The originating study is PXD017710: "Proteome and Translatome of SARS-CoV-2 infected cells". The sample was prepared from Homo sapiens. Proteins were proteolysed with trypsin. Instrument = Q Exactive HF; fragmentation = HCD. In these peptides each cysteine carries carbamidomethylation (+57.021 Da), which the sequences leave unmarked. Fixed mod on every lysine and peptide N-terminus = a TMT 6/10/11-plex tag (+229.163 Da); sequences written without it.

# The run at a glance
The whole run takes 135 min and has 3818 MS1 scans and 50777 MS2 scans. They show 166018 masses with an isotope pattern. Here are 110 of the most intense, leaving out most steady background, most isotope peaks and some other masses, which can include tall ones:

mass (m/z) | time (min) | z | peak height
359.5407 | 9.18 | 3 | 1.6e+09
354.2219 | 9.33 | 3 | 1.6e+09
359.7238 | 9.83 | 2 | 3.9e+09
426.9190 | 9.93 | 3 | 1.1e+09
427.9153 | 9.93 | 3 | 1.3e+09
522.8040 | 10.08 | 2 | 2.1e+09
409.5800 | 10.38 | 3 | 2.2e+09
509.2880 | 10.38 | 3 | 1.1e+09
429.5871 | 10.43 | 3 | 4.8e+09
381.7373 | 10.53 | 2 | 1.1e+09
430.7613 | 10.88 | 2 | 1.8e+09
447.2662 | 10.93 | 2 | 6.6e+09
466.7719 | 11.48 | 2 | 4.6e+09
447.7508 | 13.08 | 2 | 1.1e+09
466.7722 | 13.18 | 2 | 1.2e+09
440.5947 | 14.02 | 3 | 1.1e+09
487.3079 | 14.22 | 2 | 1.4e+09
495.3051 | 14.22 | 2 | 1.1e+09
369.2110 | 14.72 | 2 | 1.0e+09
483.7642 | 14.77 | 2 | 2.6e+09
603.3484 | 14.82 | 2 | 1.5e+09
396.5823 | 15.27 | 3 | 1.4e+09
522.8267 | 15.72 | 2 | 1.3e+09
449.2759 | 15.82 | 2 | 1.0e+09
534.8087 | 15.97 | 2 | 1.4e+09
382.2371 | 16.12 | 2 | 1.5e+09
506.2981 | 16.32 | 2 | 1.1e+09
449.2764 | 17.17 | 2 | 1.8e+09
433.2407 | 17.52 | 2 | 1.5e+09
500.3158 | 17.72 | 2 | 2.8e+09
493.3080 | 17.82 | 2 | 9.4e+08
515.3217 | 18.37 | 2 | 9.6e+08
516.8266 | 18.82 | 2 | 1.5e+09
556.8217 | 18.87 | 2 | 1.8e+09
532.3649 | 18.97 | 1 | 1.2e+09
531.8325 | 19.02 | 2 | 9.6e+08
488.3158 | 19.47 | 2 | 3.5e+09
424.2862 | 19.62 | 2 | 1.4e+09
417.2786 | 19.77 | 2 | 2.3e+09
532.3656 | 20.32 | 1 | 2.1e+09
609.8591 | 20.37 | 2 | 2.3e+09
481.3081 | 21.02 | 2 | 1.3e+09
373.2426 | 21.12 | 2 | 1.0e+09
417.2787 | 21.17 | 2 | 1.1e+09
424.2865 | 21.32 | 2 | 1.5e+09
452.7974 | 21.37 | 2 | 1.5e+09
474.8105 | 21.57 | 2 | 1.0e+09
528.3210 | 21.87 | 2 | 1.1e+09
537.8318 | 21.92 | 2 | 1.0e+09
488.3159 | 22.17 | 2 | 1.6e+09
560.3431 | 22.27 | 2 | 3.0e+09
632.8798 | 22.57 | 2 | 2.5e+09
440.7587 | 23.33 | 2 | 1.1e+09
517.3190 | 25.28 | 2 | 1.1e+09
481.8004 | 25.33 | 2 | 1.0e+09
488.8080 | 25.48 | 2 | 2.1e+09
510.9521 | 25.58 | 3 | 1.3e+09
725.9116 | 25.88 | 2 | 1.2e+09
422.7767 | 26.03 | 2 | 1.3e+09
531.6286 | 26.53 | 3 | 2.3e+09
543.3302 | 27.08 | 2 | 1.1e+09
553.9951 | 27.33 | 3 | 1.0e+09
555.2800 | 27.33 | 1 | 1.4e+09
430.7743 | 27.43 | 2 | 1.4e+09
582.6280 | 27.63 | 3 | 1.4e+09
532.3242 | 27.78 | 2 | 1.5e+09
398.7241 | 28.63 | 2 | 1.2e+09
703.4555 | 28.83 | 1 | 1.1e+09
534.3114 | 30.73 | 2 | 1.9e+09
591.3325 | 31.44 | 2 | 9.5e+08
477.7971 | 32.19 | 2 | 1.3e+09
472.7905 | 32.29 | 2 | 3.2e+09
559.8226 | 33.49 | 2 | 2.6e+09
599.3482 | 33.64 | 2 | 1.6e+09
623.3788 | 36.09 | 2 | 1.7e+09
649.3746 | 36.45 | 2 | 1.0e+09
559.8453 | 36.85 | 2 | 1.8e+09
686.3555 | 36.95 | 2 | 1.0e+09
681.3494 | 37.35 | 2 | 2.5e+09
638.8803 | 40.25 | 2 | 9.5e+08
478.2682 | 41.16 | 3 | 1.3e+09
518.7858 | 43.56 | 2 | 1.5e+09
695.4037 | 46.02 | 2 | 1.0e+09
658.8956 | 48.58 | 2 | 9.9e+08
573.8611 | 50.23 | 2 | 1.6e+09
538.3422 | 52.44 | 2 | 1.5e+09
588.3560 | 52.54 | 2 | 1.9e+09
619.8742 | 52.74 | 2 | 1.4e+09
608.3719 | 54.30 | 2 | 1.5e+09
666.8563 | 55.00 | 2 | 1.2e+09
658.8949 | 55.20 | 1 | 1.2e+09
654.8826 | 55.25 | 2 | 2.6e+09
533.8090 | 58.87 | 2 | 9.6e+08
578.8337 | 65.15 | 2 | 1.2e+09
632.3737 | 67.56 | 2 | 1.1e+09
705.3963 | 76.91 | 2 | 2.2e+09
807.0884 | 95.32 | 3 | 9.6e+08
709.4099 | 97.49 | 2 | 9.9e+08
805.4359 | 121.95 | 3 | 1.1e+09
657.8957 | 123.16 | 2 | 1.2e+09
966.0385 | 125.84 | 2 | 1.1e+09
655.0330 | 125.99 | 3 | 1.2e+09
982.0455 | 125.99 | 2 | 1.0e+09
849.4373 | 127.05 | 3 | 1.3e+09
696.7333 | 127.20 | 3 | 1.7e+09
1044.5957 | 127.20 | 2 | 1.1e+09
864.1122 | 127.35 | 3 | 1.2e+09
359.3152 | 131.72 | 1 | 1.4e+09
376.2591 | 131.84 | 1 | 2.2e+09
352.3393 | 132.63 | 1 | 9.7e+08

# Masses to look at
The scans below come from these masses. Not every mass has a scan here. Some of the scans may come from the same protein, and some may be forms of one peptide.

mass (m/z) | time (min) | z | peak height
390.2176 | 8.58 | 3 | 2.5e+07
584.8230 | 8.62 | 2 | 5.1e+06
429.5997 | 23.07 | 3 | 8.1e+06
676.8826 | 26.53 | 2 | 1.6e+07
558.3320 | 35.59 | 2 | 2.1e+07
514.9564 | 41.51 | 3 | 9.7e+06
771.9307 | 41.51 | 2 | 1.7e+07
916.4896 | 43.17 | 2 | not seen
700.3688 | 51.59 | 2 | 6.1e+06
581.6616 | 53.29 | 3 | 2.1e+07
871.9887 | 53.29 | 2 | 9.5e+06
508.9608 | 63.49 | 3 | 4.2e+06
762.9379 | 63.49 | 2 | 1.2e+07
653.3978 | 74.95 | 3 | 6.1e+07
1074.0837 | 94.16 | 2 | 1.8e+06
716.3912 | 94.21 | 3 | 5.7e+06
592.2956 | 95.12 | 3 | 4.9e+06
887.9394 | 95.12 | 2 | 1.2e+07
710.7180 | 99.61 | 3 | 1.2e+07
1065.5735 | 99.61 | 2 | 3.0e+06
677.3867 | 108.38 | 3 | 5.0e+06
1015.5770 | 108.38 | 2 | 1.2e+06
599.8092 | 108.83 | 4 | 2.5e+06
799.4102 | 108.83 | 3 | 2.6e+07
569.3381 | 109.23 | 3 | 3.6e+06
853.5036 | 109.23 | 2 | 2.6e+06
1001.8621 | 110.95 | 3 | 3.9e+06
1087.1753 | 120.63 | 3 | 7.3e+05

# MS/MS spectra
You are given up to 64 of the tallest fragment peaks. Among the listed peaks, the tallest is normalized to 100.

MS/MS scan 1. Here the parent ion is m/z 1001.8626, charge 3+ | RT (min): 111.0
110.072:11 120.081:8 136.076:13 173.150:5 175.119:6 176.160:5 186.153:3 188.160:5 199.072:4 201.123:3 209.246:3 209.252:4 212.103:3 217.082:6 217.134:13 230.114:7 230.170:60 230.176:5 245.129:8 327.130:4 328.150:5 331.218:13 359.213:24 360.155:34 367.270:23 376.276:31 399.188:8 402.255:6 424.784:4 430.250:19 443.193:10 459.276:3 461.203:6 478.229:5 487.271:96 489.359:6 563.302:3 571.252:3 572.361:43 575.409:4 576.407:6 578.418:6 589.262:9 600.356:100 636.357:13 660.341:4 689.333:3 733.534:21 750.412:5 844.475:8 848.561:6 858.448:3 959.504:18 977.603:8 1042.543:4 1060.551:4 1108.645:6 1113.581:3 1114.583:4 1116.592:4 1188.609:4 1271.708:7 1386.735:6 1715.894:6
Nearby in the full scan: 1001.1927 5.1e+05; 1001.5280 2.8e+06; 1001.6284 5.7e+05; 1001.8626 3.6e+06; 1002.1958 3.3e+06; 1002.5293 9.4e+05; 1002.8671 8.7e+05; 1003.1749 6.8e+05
Matches:
#1 EAGIPFDTQVTDIDYMEDKK at M+1: almost certain, 99%
Source protein: Sucrase-isomaltase, intestinal (SI, P14410)
Interpreted peaks: 600.36 = b4, 487.27 = b3, 230.17 = whole tag, 572.36 = a4, 360.16 = PFD internal, 376.28 = y1, 359.21 = b1, 367.27 = y2++, 733.53 = y2, 430.25 = b2, 959.50 = b7, 331.22 = a1, 217.13 = PF-CO internal, 636.36 = y6++, 136.08 = immonium Y, 589.26 = PFDTQ internal, 977.60 = y4, 120.08 = immonium F, 245.13 = PF internal, 844.48 = b6, 1271.71 = y6, 230.11 = TQ internal, 1108.65 = y5, 1386.74 = y7, 217.08 = DT internal, 1715.89 = y10, 848.56 = y3, 402.26 = a2, 461.20 = PFDT internal, 750.41 = y8++, 199.07 = DT-H2O internal, 424.78 = y3++, 1188.61 = b9, 1042.54 = b8-H2O, 1060.55 = b8, 858.45 = y10++, 201.12 = VT internal, 459.28 = a3, 212.10 = TQ-H2O internal

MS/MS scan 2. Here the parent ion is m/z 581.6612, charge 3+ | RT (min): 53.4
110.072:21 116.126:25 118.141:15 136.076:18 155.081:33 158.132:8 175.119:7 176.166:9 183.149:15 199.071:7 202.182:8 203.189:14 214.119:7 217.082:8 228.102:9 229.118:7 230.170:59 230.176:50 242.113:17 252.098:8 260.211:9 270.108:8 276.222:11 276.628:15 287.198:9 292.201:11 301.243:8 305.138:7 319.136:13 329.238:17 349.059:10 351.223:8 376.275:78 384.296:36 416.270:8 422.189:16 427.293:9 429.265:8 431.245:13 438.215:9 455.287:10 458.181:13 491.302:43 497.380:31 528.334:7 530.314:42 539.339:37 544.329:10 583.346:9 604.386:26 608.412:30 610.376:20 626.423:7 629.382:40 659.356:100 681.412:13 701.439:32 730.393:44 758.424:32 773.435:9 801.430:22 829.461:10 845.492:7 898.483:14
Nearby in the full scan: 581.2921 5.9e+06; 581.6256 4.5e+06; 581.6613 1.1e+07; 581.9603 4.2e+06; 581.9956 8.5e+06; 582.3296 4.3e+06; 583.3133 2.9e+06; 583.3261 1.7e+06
Matches:
#1 VSQDAAPGSPLDK: almost certain, 99%
Source protein: Hydroxymethylglutaryl-CoA synthase, mitochondrial (HMGCS2, P54868)
Interpreted peaks: 659.36 = b4, 376.28 = y1, 230.17 = whole tag, 730.39 = b5, 491.30 = y2, 701.44 = y4, 604.39 = y3, 801.43 = b6, 329.24 = b1, 242.11 = PGS internal, 898.48 = b7, 544.33 = b3, 773.44 = a6, 351.22 = y4++, 301.24 = a1, 416.27 = b2, 845.49 = y6

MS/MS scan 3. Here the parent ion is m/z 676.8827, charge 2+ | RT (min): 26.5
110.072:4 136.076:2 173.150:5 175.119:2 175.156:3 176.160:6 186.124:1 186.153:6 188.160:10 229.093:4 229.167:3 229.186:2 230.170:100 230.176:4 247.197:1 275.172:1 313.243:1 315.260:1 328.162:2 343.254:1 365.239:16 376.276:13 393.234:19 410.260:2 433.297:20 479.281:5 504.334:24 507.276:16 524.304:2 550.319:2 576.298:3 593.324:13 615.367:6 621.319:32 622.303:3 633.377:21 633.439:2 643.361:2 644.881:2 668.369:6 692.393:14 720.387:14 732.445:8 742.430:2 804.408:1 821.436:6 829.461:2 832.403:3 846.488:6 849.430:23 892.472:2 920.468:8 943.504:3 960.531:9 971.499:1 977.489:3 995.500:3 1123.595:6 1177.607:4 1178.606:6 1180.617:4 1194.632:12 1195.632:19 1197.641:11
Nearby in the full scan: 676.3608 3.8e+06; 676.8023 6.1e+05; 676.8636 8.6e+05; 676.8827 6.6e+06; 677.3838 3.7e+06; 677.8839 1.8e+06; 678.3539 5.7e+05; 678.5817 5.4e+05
Matches:
#1 YNNVEAGK: almost certain, 99%
Source protein: Hydroxymethylglutaryl-CoA synthase, mitochondrial (HMGCS2, P54868)
Interpreted peaks: 230.17 = whole tag, 621.32 = b3, 504.33 = y3, 849.43 = b5, 633.38 = y4, 433.30 = y2, 393.23 = b1, 365.24 = a1, 507.28 = b2, 720.39 = b4, 692.39 = a4, 376.28 = y1, 593.32 = a3, 960.53 = y7, 920.47 = b6, 732.45 = y5, 821.44 = a5, 668.37 = precursor-NH3++, 846.49 = y6, 615.37 = y4-H2O, 479.28 = a2, 229.09 = NN internal, 832.40 = b5-NH3, 977.49 = b7, 943.50 = y7-NH3, 136.08 = immonium Y, 829.46 = y6-NH3, 328.16 = NNV internal, 892.47 = a6

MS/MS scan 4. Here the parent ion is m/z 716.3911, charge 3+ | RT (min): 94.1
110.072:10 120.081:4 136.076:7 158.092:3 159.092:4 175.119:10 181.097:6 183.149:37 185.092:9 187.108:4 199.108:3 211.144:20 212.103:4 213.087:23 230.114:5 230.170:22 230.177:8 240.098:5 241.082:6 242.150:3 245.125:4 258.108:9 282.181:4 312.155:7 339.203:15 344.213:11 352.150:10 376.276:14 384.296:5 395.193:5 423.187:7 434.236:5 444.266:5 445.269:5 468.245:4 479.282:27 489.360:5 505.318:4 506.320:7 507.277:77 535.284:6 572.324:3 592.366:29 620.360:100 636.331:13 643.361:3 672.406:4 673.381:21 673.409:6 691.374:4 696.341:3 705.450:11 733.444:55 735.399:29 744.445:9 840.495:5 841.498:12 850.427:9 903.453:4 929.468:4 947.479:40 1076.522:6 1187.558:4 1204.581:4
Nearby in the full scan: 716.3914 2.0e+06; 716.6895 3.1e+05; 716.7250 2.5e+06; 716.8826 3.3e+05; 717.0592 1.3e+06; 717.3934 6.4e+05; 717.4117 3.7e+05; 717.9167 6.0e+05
Matches:
#1 GGYIIPIQEPDVTTTASR: almost certain, 99%
Source protein: Sucrase-isomaltase, intestinal (SI, P14410)
Interpreted peaks: 620.36 = b4, 507.28 = b3, 733.44 = b5, 947.48 = y9, 183.15 = IP-CO internal, 735.40 = y7, 592.37 = a4, 479.28 = a3, 213.09 = PD internal, 230.17 = whole tag, 211.14 = IP internal, 339.20 = PIQ internal, 636.33 = y6, 344.21 = b2, 705.45 = a5, 175.12 = y1, 185.09 = PD-CO internal, 850.43 = y8, 258.11 = QE internal, 136.08 = immonium Y, 312.16 = PDV internal, 1076.52 = y10, 535.28 = y5, 230.11 = QE-CO internal, 240.10 = QE-H2O internal, 434.24 = y4, 1187.56 = y11-NH3, 1204.58 = y11, 468.25 = PIQE internal, 245.13 = y2-NH3, 929.47 = y9-H2O, 242.15 = IQ internal, 158.09 = y1-NH3

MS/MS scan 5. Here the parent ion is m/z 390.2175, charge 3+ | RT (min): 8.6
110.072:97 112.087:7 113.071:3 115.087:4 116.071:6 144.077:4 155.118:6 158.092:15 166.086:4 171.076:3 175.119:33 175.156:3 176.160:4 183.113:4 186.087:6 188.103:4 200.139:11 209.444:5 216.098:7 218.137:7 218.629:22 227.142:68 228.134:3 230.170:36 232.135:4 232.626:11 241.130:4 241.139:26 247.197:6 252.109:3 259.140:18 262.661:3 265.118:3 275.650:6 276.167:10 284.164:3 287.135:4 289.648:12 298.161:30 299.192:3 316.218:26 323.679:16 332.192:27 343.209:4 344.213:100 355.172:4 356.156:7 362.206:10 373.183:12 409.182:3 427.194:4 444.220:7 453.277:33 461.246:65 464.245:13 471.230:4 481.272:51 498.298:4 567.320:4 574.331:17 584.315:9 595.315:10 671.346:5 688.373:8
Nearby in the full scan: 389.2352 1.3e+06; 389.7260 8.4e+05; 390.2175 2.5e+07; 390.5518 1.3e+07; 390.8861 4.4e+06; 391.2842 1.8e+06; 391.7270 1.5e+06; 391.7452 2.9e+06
Matches:
#1 NHNIANTR: almost certain, 99%
Source protein: Sucrase-isomaltase, intestinal (SI, P14410)
Interpreted peaks: 344.21 = b1, 110.07 = immonium H, 461.25 = y4, 481.27 = b2, 230.17 = whole tag, 175.12 = y1, 453.28 = a2, 298.16 = b3++, 316.22 = a1, 241.14 = b2++, 259.14 = y2-NH3, 574.33 = y5, 158.09 = y1-NH3, 464.25 = b2-NH3, 289.65 = b3-NH3++, 373.18 = y3-NH3, 232.63 = b2-NH3++, 200.14 = NI-CO internal, 595.32 = b3, 276.17 = y2, 688.37 = y6, 444.22 = y4-NH3, 112.09 = immonium R-NH3, 216.10 = NT internal, 186.09 = AN internal, 671.35 = y6-NH3, 188.10 = NT-CO internal, 567.32 = a3, 287.14 = ANT internal, 232.14 = b2-H2O++, 252.11 = HN internal, 228.13 = NI internal

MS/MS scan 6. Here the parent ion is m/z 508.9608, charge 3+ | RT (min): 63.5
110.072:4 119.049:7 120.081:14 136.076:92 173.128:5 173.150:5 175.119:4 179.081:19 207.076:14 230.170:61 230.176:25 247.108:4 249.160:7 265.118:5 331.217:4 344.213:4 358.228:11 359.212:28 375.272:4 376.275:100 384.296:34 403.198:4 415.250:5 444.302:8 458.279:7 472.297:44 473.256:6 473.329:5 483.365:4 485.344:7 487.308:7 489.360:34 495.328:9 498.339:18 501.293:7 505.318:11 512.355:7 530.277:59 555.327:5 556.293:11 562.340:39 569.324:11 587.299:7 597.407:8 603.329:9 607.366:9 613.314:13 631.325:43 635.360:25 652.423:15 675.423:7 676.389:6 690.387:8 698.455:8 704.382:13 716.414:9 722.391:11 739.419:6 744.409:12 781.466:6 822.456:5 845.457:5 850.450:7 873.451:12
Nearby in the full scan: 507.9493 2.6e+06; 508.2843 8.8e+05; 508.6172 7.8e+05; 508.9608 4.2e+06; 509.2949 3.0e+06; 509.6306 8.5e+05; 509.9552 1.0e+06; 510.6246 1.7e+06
Matches:
#1 QGDTIEYLK: almost certain, 99%
Source protein: Transmembrane protein 192 (TMEM192, Q8IY95)
Interpreted peaks: 376.28 = y1, 136.08 = immonium Y, 230.17 = whole tag, 530.28 = b3, 631.33 = b4, 489.36 = y2, 652.42 = y3, 613.31 = b4-H2O, 744.41 = b5, 873.45 = b6, 358.23 = b1, 716.41 = a5, 603.33 = a4, 781.47 = y4, 845.46 = a6, 415.25 = b2

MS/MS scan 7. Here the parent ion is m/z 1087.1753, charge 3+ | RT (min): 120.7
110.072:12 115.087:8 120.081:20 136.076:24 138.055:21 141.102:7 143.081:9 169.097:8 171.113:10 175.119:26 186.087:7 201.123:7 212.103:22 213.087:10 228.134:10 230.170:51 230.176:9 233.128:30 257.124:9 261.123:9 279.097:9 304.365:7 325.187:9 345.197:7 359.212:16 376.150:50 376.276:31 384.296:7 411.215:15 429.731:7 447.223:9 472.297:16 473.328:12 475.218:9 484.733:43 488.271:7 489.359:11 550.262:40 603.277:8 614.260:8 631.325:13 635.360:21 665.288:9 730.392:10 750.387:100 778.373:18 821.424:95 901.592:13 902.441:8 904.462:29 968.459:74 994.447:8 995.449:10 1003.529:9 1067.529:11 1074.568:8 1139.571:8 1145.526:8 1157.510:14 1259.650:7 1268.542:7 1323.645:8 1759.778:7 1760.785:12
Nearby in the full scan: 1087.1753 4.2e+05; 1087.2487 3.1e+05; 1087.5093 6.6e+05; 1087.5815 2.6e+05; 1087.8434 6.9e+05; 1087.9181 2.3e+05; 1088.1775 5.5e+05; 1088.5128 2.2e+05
Matches:
#1 ELYDAM(+15.99)VAANIPYDVQYTDIDYM(+15.99)ER: highly likely, 90%
Source protein: Sucrase-isomaltase, intestinal (SI, P14410)
Interpreted peaks: 750.39 = b4, 821.42 = b5, 968.46 = b6, 230.17 = whole tag, 376.15 = PYD internal, 550.26 = y4-CH4SO, 904.46 = b6-CH4SO, 175.12 = y1, 136.08 = immonium Y, 635.36 = b3, 778.37 = y6-CH4SO, 359.21 = b1, 472.30 = b2, 1157.51 = y9-CH4SO, 1760.79 = y14-CH4SO isotope, 1067.53 = b7, 995.45 = y8-CH4SO isotope, 1003.53 = b7-CH4SO, 665.29 = y5-CH4SO, 325.19 = NIP internal, 257.12 = AAN internal, 475.22 = PYDV internal, 614.26 = y4, 603.28 = PYDVQ internal, 994.45 = y8-CH4SO, 1323.65 = b10, 1074.57 = b8-CH4SO, 1759.78 = y14-CH4SO, 1259.65 = b10-CH4SO

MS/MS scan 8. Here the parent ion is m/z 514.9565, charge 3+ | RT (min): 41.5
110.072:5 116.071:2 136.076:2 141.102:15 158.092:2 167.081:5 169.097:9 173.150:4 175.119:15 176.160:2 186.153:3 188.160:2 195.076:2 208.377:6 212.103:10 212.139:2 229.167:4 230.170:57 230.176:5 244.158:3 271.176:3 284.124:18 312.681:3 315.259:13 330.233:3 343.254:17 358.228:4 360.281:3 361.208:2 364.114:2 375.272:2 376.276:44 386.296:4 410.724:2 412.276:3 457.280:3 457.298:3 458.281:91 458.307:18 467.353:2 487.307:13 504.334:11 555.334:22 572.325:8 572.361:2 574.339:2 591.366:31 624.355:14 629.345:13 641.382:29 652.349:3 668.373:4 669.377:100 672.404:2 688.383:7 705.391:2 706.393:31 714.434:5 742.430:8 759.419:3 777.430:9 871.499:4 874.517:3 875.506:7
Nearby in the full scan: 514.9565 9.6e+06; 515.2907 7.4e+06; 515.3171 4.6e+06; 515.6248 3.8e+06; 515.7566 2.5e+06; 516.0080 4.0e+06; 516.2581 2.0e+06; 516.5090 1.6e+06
Matches:
#1 IDPNPADSQK: almost certain, 99%
Source protein: TIP41-like protein (TIPRL, O75663)
Interpreted peaks: 669.38 = b4, 458.28 = b2, 230.17 = whole tag, 376.28 = y1, 706.39 = y4, 591.37 = y3, 641.38 = a4, 555.33 = b3, 284.12 = PAD internal, 343.25 = b1, 141.10 = PA-CO internal, 315.26 = a1, 487.31 = y2-NH3, 504.33 = y2, 212.10 = PN internal, 777.43 = y5, 169.10 = PA internal, 688.38 = y4-H2O, 759.42 = y5-H2O, 244.16 = y2-NH3++, 652.35 = b4-NH3, 574.34 = y3-NH3

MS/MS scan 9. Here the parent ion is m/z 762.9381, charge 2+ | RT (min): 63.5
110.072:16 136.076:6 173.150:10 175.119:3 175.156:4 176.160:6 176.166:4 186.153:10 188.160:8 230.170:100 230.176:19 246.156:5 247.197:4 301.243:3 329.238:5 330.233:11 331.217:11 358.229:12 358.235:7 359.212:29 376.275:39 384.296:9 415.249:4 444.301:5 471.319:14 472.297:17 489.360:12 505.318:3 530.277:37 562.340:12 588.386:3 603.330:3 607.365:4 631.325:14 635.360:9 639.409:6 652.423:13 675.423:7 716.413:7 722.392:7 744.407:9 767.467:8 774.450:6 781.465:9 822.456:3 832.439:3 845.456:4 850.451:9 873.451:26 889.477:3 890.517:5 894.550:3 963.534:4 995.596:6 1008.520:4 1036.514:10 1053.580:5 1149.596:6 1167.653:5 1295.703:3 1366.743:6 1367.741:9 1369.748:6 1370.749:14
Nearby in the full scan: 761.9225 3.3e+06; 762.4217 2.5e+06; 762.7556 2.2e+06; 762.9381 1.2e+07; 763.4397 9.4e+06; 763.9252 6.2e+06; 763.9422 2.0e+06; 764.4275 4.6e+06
Same neutral mass as scan 6, at another charge and at about the same time. Recurring here: that scan's b3, b4, b5, b6, y1, y2, y3 and y4.
Matches:
#1 QGDTIEYLK: almost certain, 99%
Source protein: Transmembrane protein 192 (TMEM192, Q8IY95)
Interpreted peaks: 230.17 = whole tag, 376.28 = y1, 530.28 = b3, 873.45 = b6, 631.33 = b4, 652.42 = y3, 358.23 = b1, 489.36 = y2, 330.23 = a1, 1036.51 = b7, 744.41 = b5, 781.47 = y4, 716.41 = a5, 995.60 = y6, 136.08 = immonium Y, 1149.60 = b8, 1167.65 = y8, 1008.52 = a7, 415.25 = b2, 845.46 = a6, 603.33 = a4, 894.55 = y5

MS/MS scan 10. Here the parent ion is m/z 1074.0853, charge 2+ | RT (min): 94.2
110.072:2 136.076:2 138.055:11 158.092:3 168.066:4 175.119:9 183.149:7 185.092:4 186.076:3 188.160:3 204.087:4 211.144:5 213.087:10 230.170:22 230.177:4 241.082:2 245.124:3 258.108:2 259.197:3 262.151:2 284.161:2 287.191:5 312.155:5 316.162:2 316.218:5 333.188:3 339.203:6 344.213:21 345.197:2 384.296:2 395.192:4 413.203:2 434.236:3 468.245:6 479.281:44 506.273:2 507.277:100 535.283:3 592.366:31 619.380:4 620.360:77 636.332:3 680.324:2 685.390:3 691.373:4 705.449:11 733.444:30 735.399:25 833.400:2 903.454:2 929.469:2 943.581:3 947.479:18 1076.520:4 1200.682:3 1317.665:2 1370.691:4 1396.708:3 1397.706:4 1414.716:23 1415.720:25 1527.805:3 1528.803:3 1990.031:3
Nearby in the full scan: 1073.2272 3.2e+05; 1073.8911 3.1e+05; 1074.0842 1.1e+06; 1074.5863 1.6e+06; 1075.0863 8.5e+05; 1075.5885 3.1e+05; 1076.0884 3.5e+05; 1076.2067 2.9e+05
Same neutral mass as scan 4, in a different charge state and at about the same time. Recurring here: scan 4's b5, y1, y4, y5, y6, y7, y9 and y10.
Matches:
#1 GGYIIPIQEPDVTTTASR: almost certain, 99%
Source protein: Sucrase-isomaltase, intestinal (SI, P14410)
Interpreted peaks: 507.28 = b3, 620.36 = b4, 479.28 = a3, 592.37 = a4, 733.44 = b5, 735.40 = y7, 1415.72 = y13 isotope, 1414.72 = y13, 230.17 = whole tag, 344.21 = b2, 947.48 = y9, 705.45 = a5, 213.09 = PD internal, 175.12 = y1, 183.15 = IP-CO internal, 468.25 = PIQE internal, 339.20 = PIQ internal, 287.19 = b1, 316.22 = a2, 312.16 = PDV internal, 211.14 = IP internal, 185.09 = PD-CO internal, 1076.52 = y10, 1397.71 = y13-H2O isotope, 259.20 = a1, 1528.80 = y14 isotope, 1527.81 = y14, 636.33 = y6, 1200.68 = b9, 333.19 = y3, 535.28 = y5, 943.58 = b7, 434.24 = y4, 1396.71 = y13-H2O, 158.09 = y1-NH3, 245.12 = y2-NH3, 1317.67 = y12, 929.47 = y9-H2O, 136.08 = immonium Y, 258.11 = QE internal, 680.32 = PIQEPD internal, 833.40 = y8-NH3, 413.20 = PDVT internal, 316.16 = y3-NH3, 262.15 = y2

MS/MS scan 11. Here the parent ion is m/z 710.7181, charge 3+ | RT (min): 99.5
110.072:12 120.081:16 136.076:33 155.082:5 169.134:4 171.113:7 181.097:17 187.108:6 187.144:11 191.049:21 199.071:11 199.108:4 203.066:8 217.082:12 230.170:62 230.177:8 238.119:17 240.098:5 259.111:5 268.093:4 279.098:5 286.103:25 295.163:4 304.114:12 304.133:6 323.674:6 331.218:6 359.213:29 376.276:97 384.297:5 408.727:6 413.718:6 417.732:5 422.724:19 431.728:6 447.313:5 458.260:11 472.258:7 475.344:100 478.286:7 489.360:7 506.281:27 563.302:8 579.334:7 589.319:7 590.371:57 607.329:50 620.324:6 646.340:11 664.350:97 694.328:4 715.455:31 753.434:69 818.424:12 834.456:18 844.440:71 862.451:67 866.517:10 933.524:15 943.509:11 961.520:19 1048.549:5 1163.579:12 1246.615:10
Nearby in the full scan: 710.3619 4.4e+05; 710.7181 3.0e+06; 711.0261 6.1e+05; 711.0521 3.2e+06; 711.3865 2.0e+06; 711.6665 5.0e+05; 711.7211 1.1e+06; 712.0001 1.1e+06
Matches:
#1 EFTGPTVSDTLYDVK: almost certain, 99%
Source protein: Sucrase-isomaltase, intestinal (SI, P14410)
Interpreted peaks: 475.34 = y2, 664.35 = b4, 376.28 = y1, 844.44 = b6-H2O, 753.43 = y4, 862.45 = b6, 230.17 = whole tag, 590.37 = y3, 607.33 = b3, 136.08 = immonium Y, 359.21 = b1, 506.28 = b2, 286.10 = SDT-H2O internal, 961.52 = b7, 834.46 = a6, 181.10 = PT-H2O internal, 120.08 = immonium F, 933.52 = a7, 1163.58 = b9, 217.08 = DT internal, 304.11 = SDT internal, 943.51 = b7-H2O, 199.07 = DT-H2O internal, 646.34 = b4-H2O, 1246.62 = b10-H2O, 866.52 = y5, 203.07 = SD internal, 478.29 = a2, 589.32 = b3-H2O, 579.33 = a3, 171.11 = PT-CO internal, 331.22 = a1, 187.11 = VS internal, 279.10 = YD internal, 1048.55 = b8, 155.08 = GP internal, 199.11 = PT internal

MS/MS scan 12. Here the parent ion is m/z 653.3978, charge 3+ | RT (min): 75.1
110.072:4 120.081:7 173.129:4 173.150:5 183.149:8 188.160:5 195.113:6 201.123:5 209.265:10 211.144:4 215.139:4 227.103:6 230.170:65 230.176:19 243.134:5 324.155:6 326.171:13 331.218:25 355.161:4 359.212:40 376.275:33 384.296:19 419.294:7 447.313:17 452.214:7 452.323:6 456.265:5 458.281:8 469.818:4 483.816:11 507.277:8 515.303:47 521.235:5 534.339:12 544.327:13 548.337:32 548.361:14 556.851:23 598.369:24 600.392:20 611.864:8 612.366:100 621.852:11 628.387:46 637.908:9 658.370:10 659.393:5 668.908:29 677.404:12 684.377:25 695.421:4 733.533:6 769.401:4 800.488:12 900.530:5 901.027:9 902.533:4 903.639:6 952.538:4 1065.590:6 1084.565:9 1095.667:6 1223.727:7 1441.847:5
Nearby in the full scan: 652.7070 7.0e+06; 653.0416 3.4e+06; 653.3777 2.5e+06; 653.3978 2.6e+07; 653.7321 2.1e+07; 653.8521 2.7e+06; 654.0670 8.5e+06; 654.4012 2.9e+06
Matches:
#1 EPIDIEEGIKK: almost certain, 99%
Source protein: Succinate--CoA ligase [ADP-forming] subunit beta, mitochondrial (SUCLA2, Q9P2R7)
Interpreted peaks: 230.17 = whole tag, 359.21 = b1, 376.28 = y1, 684.38 = b4, 331.22 = a1, 800.49 = y10++, 637.91 = y7++, 903.64 = y4, 452.32 = y4++, 733.53 = y2, 456.27 = b2, 695.42 = y8++

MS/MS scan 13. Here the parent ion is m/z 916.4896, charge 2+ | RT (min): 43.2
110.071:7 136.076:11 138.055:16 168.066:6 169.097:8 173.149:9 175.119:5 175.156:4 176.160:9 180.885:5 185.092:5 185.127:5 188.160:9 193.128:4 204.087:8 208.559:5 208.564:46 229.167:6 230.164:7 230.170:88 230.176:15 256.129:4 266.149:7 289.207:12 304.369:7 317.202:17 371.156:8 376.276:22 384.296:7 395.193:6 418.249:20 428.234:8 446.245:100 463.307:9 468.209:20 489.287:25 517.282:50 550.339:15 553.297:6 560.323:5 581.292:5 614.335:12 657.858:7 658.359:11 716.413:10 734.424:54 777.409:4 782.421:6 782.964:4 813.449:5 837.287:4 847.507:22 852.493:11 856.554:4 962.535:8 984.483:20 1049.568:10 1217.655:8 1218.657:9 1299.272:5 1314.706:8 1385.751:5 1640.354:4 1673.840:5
Matches:
#1 SEAPPASDLPSSSK at M+1: highly likely, 90%
Source protein: Phosphatidate phosphatase LPIN2 (LPIN2, Q92539)
Interpreted peaks: 446.25 = b2, 230.17 = whole tag, 734.42 = y5, 517.28 = b3, 489.29 = a3, 847.51 = y6, 376.28 = y1, 418.25 = a2, 984.48 = b8, 468.21 = PPASD internal, 317.20 = b1, 550.34 = y3, 289.21 = a1, 614.34 = b4, 658.36 = y11++ isotope, 1049.57 = y8, 716.41 = y5-H2O, 463.31 = y2, 1218.66 = y10 isotope, 1217.66 = y10, 169.10 = AP internal, 962.54 = y7, 1314.71 = y11, 428.23 = b2-H2O, 371.16 = PASD internal, 657.86 = y11++, 266.15 = APP internal, 782.42 = b6, 395.19 = EAPP internal, 1385.75 = y12, 185.09 = PS internal, 581.29 = PPASDL internal, 256.13 = PAS internal

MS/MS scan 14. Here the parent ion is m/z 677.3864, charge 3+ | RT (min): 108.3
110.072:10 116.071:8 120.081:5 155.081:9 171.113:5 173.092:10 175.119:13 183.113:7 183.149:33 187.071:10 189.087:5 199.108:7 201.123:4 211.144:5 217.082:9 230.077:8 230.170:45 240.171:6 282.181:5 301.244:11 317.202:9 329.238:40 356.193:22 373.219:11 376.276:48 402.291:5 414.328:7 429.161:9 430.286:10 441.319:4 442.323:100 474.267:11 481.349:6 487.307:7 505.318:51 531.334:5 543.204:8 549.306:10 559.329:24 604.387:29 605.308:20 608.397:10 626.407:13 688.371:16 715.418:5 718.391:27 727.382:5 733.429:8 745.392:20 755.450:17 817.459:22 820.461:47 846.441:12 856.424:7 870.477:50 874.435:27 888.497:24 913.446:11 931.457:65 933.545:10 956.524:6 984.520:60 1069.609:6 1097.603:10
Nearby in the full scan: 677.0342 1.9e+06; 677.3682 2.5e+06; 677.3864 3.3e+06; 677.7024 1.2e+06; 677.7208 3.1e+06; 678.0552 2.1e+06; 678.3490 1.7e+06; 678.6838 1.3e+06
Matches:
#1 VIPSEDNLISEVEK: almost certain, 99%
Source protein: Phosphatidate phosphatase LPIN2 (LPIN2, Q92539)
Interpreted peaks: 442.32 = b2, 984.52 = b7, 505.32 = y2, 870.48 = b6, 376.28 = y1, 820.46 = y5, 230.17 = whole tag, 329.24 = b1, 183.15 = IP-CO internal, 604.39 = y3, 755.45 = b5, 626.41 = b4, 301.24 = a1, 1097.60 = b8, 608.40 = b4-H2O, 933.55 = y6, 217.08 = SE internal, 429.16 = PSED internal, 733.43 = y4, 230.08 = DN internal, 543.20 = PSEDN internal, 183.11 = IS-H2O internal, 414.33 = a2, 487.31 = y2-H2O, 956.52 = a7, 1069.61 = a8, 189.09 = SE-CO internal, 715.42 = y4-H2O, 211.14 = IP internal, 201.12 = IS internal

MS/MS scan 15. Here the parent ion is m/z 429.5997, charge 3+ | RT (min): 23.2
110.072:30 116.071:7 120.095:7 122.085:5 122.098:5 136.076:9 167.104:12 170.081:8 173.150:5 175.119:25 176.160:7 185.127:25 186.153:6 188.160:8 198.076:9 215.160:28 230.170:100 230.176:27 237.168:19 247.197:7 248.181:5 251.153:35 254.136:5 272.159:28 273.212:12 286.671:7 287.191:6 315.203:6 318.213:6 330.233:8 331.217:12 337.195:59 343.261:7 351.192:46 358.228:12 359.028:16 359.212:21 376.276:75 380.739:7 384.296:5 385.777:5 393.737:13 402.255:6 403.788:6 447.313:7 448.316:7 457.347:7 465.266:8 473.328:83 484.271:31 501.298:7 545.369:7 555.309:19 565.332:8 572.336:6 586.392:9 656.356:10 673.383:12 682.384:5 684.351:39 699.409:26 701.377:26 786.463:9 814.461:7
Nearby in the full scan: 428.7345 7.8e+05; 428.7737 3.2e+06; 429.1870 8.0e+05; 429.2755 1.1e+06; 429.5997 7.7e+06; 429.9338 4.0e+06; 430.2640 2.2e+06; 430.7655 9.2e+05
Matches:
#1 RDAELPK: almost certain, 98%
Source protein: Bifunctional polynucleotide phosphatase/kinase (PNKP, Q96T60)
Interpreted peaks: 230.17 = whole tag, 473.33 = y2, 376.28 = y1, 351.19 = b4++, 684.35 = b4-NH3, 251.15 = b2++, 484.27 = b2-NH3, 701.38 = b4, 555.31 = b3-NH3, 237.17 = y2++, 358.23 = y4++, 673.38 = a4, 786.46 = a5, 286.67 = b3++, 814.46 = b5, 501.30 = b2, 572.34 = b3

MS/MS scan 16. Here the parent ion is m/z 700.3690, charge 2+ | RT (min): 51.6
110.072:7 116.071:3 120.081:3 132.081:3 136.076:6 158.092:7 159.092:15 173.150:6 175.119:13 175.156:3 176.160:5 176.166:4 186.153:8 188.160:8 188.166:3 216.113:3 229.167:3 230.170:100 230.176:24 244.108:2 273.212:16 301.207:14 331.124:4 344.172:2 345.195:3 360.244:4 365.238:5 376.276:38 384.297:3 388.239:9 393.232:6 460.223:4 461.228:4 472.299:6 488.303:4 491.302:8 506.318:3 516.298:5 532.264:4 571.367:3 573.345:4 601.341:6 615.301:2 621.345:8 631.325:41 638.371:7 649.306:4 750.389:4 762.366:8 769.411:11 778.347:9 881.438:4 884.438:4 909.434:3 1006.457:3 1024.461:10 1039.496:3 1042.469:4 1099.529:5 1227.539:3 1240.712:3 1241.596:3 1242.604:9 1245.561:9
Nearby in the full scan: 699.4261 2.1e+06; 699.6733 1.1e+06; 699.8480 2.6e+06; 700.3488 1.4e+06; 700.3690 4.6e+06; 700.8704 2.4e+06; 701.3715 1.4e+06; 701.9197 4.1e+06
Matches:
#1 ASQDMFDK: almost certain, 99%
Source protein: Hydroxymethylglutaryl-CoA synthase, mitochondrial (HMGCS2, P54868)
Interpreted peaks: 230.17 = whole tag, 631.33 = b4, 376.28 = y1, 273.21 = a1, 301.21 = b1, 769.41 = y4, 1024.46 = b7, 388.24 = b2, 621.35 = y3-NH3, 762.37 = b5, 491.30 = y2, 638.37 = y3, 1099.53 = y7, 516.30 = b3, 331.12 = SQD internal, 360.24 = a2, 884.44 = y5, 488.30 = a3, 881.44 = a6, 909.43 = b6, 1006.46 = b7-H2O, 120.08 = immonium F

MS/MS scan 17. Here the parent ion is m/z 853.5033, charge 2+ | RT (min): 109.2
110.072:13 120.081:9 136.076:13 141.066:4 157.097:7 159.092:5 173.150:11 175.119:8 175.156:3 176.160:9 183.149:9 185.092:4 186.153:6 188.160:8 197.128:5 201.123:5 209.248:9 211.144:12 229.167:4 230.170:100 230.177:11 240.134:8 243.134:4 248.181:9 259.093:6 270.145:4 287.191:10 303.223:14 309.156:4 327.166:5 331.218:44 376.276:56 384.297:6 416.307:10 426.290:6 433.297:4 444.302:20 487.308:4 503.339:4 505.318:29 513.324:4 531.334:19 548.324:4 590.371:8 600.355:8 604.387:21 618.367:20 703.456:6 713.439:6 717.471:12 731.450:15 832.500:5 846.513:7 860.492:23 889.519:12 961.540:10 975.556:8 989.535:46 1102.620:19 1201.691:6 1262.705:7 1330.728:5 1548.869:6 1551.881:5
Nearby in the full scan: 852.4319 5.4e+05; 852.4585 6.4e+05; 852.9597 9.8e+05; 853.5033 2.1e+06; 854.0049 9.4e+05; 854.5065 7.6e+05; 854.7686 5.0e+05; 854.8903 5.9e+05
Matches:
#1 TISSLEEIVEK: almost certain, 99%
Source protein: Transmembrane protein 192 (TMEM192, Q8IY95)
Interpreted peaks: 230.17 = whole tag, 376.28 = y1, 989.54 = b7, 331.22 = b1, 505.32 = y2, 860.49 = b6, 604.39 = y3, 618.37 = b4, 444.30 = b2, 1102.62 = b8, 531.33 = b3, 731.45 = b5, 303.22 = a1, 717.47 = y4, 416.31 = a2, 961.54 = a7, 600.36 = b4-H2O, 590.37 = a4, 975.56 = y6, 1262.71 = y9, 846.51 = y5, 1201.69 = b9, 713.44 = b5-H2O, 259.09 = EE internal, 426.29 = b2-H2O, 703.46 = a5, 1330.73 = b10, 832.50 = a6, 201.12 = IS internal, 243.13 = LE internal, 513.32 = b3-H2O, 487.31 = y2-H2O, 503.34 = a3

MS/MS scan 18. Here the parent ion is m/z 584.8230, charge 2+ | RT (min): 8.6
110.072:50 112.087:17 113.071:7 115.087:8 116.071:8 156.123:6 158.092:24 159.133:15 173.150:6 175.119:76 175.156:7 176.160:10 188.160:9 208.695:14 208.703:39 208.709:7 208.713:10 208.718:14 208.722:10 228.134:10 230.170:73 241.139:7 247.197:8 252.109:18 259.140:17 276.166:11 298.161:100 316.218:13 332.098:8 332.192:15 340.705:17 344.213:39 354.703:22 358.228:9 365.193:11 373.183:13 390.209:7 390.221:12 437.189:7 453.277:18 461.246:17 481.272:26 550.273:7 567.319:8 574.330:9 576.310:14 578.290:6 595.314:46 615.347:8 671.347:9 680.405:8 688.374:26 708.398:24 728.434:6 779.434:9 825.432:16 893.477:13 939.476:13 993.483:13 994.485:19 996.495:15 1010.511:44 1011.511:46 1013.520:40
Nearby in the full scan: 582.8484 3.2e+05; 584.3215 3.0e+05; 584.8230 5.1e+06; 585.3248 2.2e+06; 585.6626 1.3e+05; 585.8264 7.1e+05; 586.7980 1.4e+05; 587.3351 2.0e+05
The same neutral mass as scan 5, at another charge and at about the same time. Recurring here: that scan's b1, b2, b3, y1, y2, y4, y5 and y6.
Matches:
#1 NHNIANTR: almost certain, 99%
Source protein: Sucrase-isomaltase, intestinal (SI, P14410)
Interpreted peaks: 175.12 = y1, 230.17 = whole tag, 110.07 = immonium H, 595.31 = b3, 344.21 = b1, 688.37 = y6, 481.27 = b2, 708.40 = b4, 158.09 = y1-NH3, 354.70 = b4++, 252.11 = HN internal, 453.28 = a2, 461.25 = y4, 259.14 = y2-NH3, 112.09 = immonium R-NH3, 825.43 = y7, 576.31 = precursor-NH3++, 316.22 = a1, 373.18 = y3-NH3, 893.48 = b6, 390.22 = b5++, 276.17 = y2, 365.19 = HNI internal, 228.13 = NI internal, 574.33 = y5, 779.43 = b5, 671.35 = y6-NH3, 567.32 = a3, 680.41 = a4, 390.21 = y3, 578.29 = b3-NH3

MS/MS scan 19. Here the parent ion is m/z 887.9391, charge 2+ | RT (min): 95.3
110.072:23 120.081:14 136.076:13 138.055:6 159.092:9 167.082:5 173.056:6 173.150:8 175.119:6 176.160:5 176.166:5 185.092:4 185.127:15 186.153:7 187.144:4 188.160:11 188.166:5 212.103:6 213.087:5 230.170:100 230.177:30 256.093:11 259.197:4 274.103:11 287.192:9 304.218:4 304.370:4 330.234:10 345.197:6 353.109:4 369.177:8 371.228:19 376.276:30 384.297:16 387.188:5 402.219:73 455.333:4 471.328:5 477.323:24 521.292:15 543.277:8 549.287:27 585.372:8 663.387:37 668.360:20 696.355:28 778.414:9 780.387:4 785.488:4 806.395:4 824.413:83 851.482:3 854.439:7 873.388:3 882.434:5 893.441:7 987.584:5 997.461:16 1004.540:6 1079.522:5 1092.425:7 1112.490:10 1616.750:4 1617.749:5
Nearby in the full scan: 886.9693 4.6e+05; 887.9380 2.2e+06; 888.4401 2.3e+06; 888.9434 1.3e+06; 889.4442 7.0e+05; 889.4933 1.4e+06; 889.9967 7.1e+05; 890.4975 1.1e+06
Matches:
#1 GDFFWDDGETK: almost certain, 99%
Source protein: Sucrase-isomaltase, intestinal (SI, P14410)
Interpreted peaks: 230.17 = whole tag, 402.22 = b2, 663.39 = y4, 376.28 = y1, 696.36 = b4, 549.29 = b3, 477.32 = y2, 668.36 = a4, 997.46 = b6, 521.29 = a3, 120.08 = immonium F, 1112.49 = b7, 778.41 = y5, 159.09 = immonium W, 287.19 = b1, 854.44 = a5, 893.44 = y6, 1079.52 = y7, 882.43 = b5, 259.20 = a1

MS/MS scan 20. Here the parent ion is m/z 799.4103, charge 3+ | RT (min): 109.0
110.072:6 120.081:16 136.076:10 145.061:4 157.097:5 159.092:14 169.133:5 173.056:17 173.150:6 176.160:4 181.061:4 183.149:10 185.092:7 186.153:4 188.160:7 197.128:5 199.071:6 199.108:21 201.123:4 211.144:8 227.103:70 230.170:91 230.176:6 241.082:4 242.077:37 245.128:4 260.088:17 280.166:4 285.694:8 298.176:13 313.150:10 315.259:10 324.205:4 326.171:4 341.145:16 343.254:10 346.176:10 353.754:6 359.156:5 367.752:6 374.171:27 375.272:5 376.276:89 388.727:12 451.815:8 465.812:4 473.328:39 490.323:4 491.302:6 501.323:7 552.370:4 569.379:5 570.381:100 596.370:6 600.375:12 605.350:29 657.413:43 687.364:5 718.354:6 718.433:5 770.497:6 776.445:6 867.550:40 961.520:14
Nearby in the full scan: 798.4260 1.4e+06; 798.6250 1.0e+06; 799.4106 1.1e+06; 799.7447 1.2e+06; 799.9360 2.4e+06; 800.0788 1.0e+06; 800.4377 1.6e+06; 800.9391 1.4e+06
Matches:
#1 IFDLQDWTQEDERDK: almost certain, 99%
Source protein: Succinate--CoA ligase [ADP-forming] subunit beta, mitochondrial (SUCLA2, Q9P2R7)
Interpreted peaks: 230.17 = whole tag, 376.28 = y1, 605.35 = b3, 120.08 = immonium F, 341.15 = TQE-H2O internal, 961.52 = b6, 159.09 = immonium W, 388.73 = y4++, 315.26 = a1, 343.25 = b1, 491.30 = y2, 718.35 = y9++, 776.45 = y4, 718.43 = b4, 359.16 = TQE internal, 490.32 = b2, 324.21 = y3++

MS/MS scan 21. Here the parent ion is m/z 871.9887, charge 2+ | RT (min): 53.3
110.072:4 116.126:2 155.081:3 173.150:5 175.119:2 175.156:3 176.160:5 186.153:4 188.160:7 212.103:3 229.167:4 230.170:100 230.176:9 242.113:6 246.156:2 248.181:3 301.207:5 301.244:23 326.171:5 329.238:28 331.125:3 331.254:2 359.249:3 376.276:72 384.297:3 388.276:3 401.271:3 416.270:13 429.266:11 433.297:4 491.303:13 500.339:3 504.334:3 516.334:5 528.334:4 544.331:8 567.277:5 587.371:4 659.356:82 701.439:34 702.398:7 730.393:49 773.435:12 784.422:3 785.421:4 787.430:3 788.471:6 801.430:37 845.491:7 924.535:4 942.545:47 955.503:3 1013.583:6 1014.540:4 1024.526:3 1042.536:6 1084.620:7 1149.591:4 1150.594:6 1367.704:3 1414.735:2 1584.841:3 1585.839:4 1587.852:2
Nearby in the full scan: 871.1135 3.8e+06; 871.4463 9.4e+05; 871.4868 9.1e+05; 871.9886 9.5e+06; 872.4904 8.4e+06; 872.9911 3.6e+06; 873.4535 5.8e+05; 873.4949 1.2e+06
The same neutral mass as scan 2, at another charge and at about the same time. Recurring here: scan 2's b3, b4, b5, b6, y1, y2, y4 and y6.
Matches:
#1 VSQDAAPGSPLDK: almost certain, 99%
Source protein: Hydroxymethylglutaryl-CoA synthase, mitochondrial (HMGCS2, P54868)
Interpreted peaks: 230.17 = whole tag, 659.36 = b4, 376.28 = y1, 730.39 = b5, 942.55 = y7, 801.43 = b6, 701.44 = y4, 329.24 = b1, 301.24 = a1, 491.30 = y2, 416.27 = b2, 773.44 = a6, 544.33 = b3, 702.40 = a5, 845.49 = y6, 1084.62 = y9, 788.47 = y5, 1042.54 = b9, 1013.58 = y8, 242.11 = PGS internal, 567.28 = PGSPLD internal, 326.17 = PLD internal, 516.33 = a3, 1014.54 = a9, 924.54 = y7-H2O, 955.50 = b8, 388.28 = a2, 1367.70 = b12, 1024.53 = b9-H2O, 359.25 = y1-NH3, 331.13 = SQD internal, 155.08 = PG internal, 1414.74 = y12

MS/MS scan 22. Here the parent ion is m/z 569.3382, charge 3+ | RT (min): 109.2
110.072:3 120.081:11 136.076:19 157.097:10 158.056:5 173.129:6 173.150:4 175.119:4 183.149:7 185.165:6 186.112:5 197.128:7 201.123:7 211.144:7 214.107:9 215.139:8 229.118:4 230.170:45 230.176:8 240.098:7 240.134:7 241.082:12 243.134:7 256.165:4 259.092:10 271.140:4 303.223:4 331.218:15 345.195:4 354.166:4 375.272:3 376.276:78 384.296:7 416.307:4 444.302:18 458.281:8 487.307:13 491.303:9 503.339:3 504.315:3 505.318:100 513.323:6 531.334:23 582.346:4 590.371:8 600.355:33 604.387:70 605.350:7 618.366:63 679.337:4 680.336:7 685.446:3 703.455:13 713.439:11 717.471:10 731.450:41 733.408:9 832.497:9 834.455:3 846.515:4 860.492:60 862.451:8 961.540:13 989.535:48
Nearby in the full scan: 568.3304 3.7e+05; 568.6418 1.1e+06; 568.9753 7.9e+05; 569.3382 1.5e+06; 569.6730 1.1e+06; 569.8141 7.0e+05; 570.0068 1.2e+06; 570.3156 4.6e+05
The same neutral mass as scan 17, in a different charge state and at about the same time. The peaks in common include that scan's b5, b6, b7, y1, y2, y3, y4 and y5.
Matches:
#1 TISSLEEIVEK: almost certain, 99%
Source protein: Transmembrane protein 192 (TMEM192, Q8IY95)
Interpreted peaks: 505.32 = y2, 376.28 = y1, 604.39 = y3, 618.37 = b4, 860.49 = b6, 989.54 = b7, 230.17 = whole tag, 731.45 = b5, 600.36 = b4-H2O, 531.33 = b3, 444.30 = b2, 331.22 = b1, 487.31 = y2-H2O, 703.46 = a5, 961.54 = a7, 241.08 = EE-H2O internal, 713.44 = b5-H2O, 259.09 = EE internal, 717.47 = y4, 832.50 = a6, 590.37 = a4, 215.14 = LE-CO internal, 201.12 = IS internal, 243.13 = LE internal, 173.13 = IS-CO internal, 513.32 = b3-H2O, 229.12 = VE internal, 303.22 = a1, 846.52 = y5, 416.31 = a2, 503.34 = a3

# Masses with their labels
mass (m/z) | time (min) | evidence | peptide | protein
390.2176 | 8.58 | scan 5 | NHNIANTR | SI
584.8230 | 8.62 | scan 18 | NHNIANTR | SI
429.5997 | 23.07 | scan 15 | RDAELPK | PNKP
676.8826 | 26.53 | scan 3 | YNNVEAGK | HMGCS2
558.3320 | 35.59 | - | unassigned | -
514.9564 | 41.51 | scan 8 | IDPNPADSQK | TIPRL
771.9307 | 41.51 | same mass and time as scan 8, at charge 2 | IDPNPADSQK | TIPRL
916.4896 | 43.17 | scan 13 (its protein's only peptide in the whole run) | SEAPPASDLPSSSK at M+1 | LPIN2 (rests on one peptide)
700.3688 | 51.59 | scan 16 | ASQDMFDK | HMGCS2
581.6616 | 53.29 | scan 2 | VSQDAAPGSPLDK | HMGCS2
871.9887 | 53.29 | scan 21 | VSQDAAPGSPLDK | HMGCS2
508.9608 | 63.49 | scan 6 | QGDTIEYLK | TMEM192
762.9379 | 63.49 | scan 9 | QGDTIEYLK | TMEM192
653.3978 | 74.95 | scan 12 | EPIDIEEGIKK | SUCLA2
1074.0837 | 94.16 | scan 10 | GGYIIPIQEPDVTTTASR | SI
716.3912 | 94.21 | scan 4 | GGYIIPIQEPDVTTTASR | SI
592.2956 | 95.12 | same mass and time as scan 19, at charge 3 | GDFFWDDGETK | SI
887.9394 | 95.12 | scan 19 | GDFFWDDGETK | SI
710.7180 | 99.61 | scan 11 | EFTGPTVSDTLYDVK | SI
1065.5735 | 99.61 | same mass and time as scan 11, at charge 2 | EFTGPTVSDTLYDVK | SI
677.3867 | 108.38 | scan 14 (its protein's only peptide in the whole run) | VIPSEDNLISEVEK | LPIN2 (rests on one peptide)
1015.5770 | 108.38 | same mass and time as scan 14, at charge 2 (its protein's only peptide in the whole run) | VIPSEDNLISEVEK | LPIN2 (rests on one peptide)
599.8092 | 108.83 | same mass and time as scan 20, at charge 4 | IFDLQDWTQEDERDK | SUCLA2
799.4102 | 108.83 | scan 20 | IFDLQDWTQEDERDK | SUCLA2
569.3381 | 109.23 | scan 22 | TISSLEEIVEK | TMEM192
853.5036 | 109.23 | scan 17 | TISSLEEIVEK | TMEM192
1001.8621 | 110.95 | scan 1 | EAGIPFDTQVTDIDYMEDKK at M+1 | SI
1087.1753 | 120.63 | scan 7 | ELYDAM(+15.99)VAANIPYDVQYTDIDYM(+15.99)ER | SI

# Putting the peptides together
- Scans 1, 4, 5, 7, 10, 11, 18 and 19: 6 peptides of Sucrase-isomaltase, intestinal (SI, P14410). These scans cover residues 179-193, 377-396, 793-810, 828-838, 1241-1265 and 1557-1564 of its 1827 residues.
- Scans 2, 3, 16 and 21: 3 peptides of Hydroxymethylglutaryl-CoA synthase, mitochondrial (HMGCS2, P54868). These scans cover residues 76-83, 359-366 and 425-437 of its 508 residues.
- Scans 6, 9, 17 and 22: 2 peptides of Transmembrane protein 192 (TMEM192, Q8IY95). These scans cover residues 227-246 of its 271 residues.
- Scans 12 and 20: 2 peptides of Succinate--CoA ligase [ADP-forming] subunit beta, mitochondrial (SUCLA2, Q9P2R7). These scans cover residues 206-216 and 288-302 of its 463 residues.
- Scans 13 and 14: 2 peptides of Phosphatidate phosphatase LPIN2 (LPIN2, Q92539). These scans cover residues 300-313 and 579-592 of its 896 residues.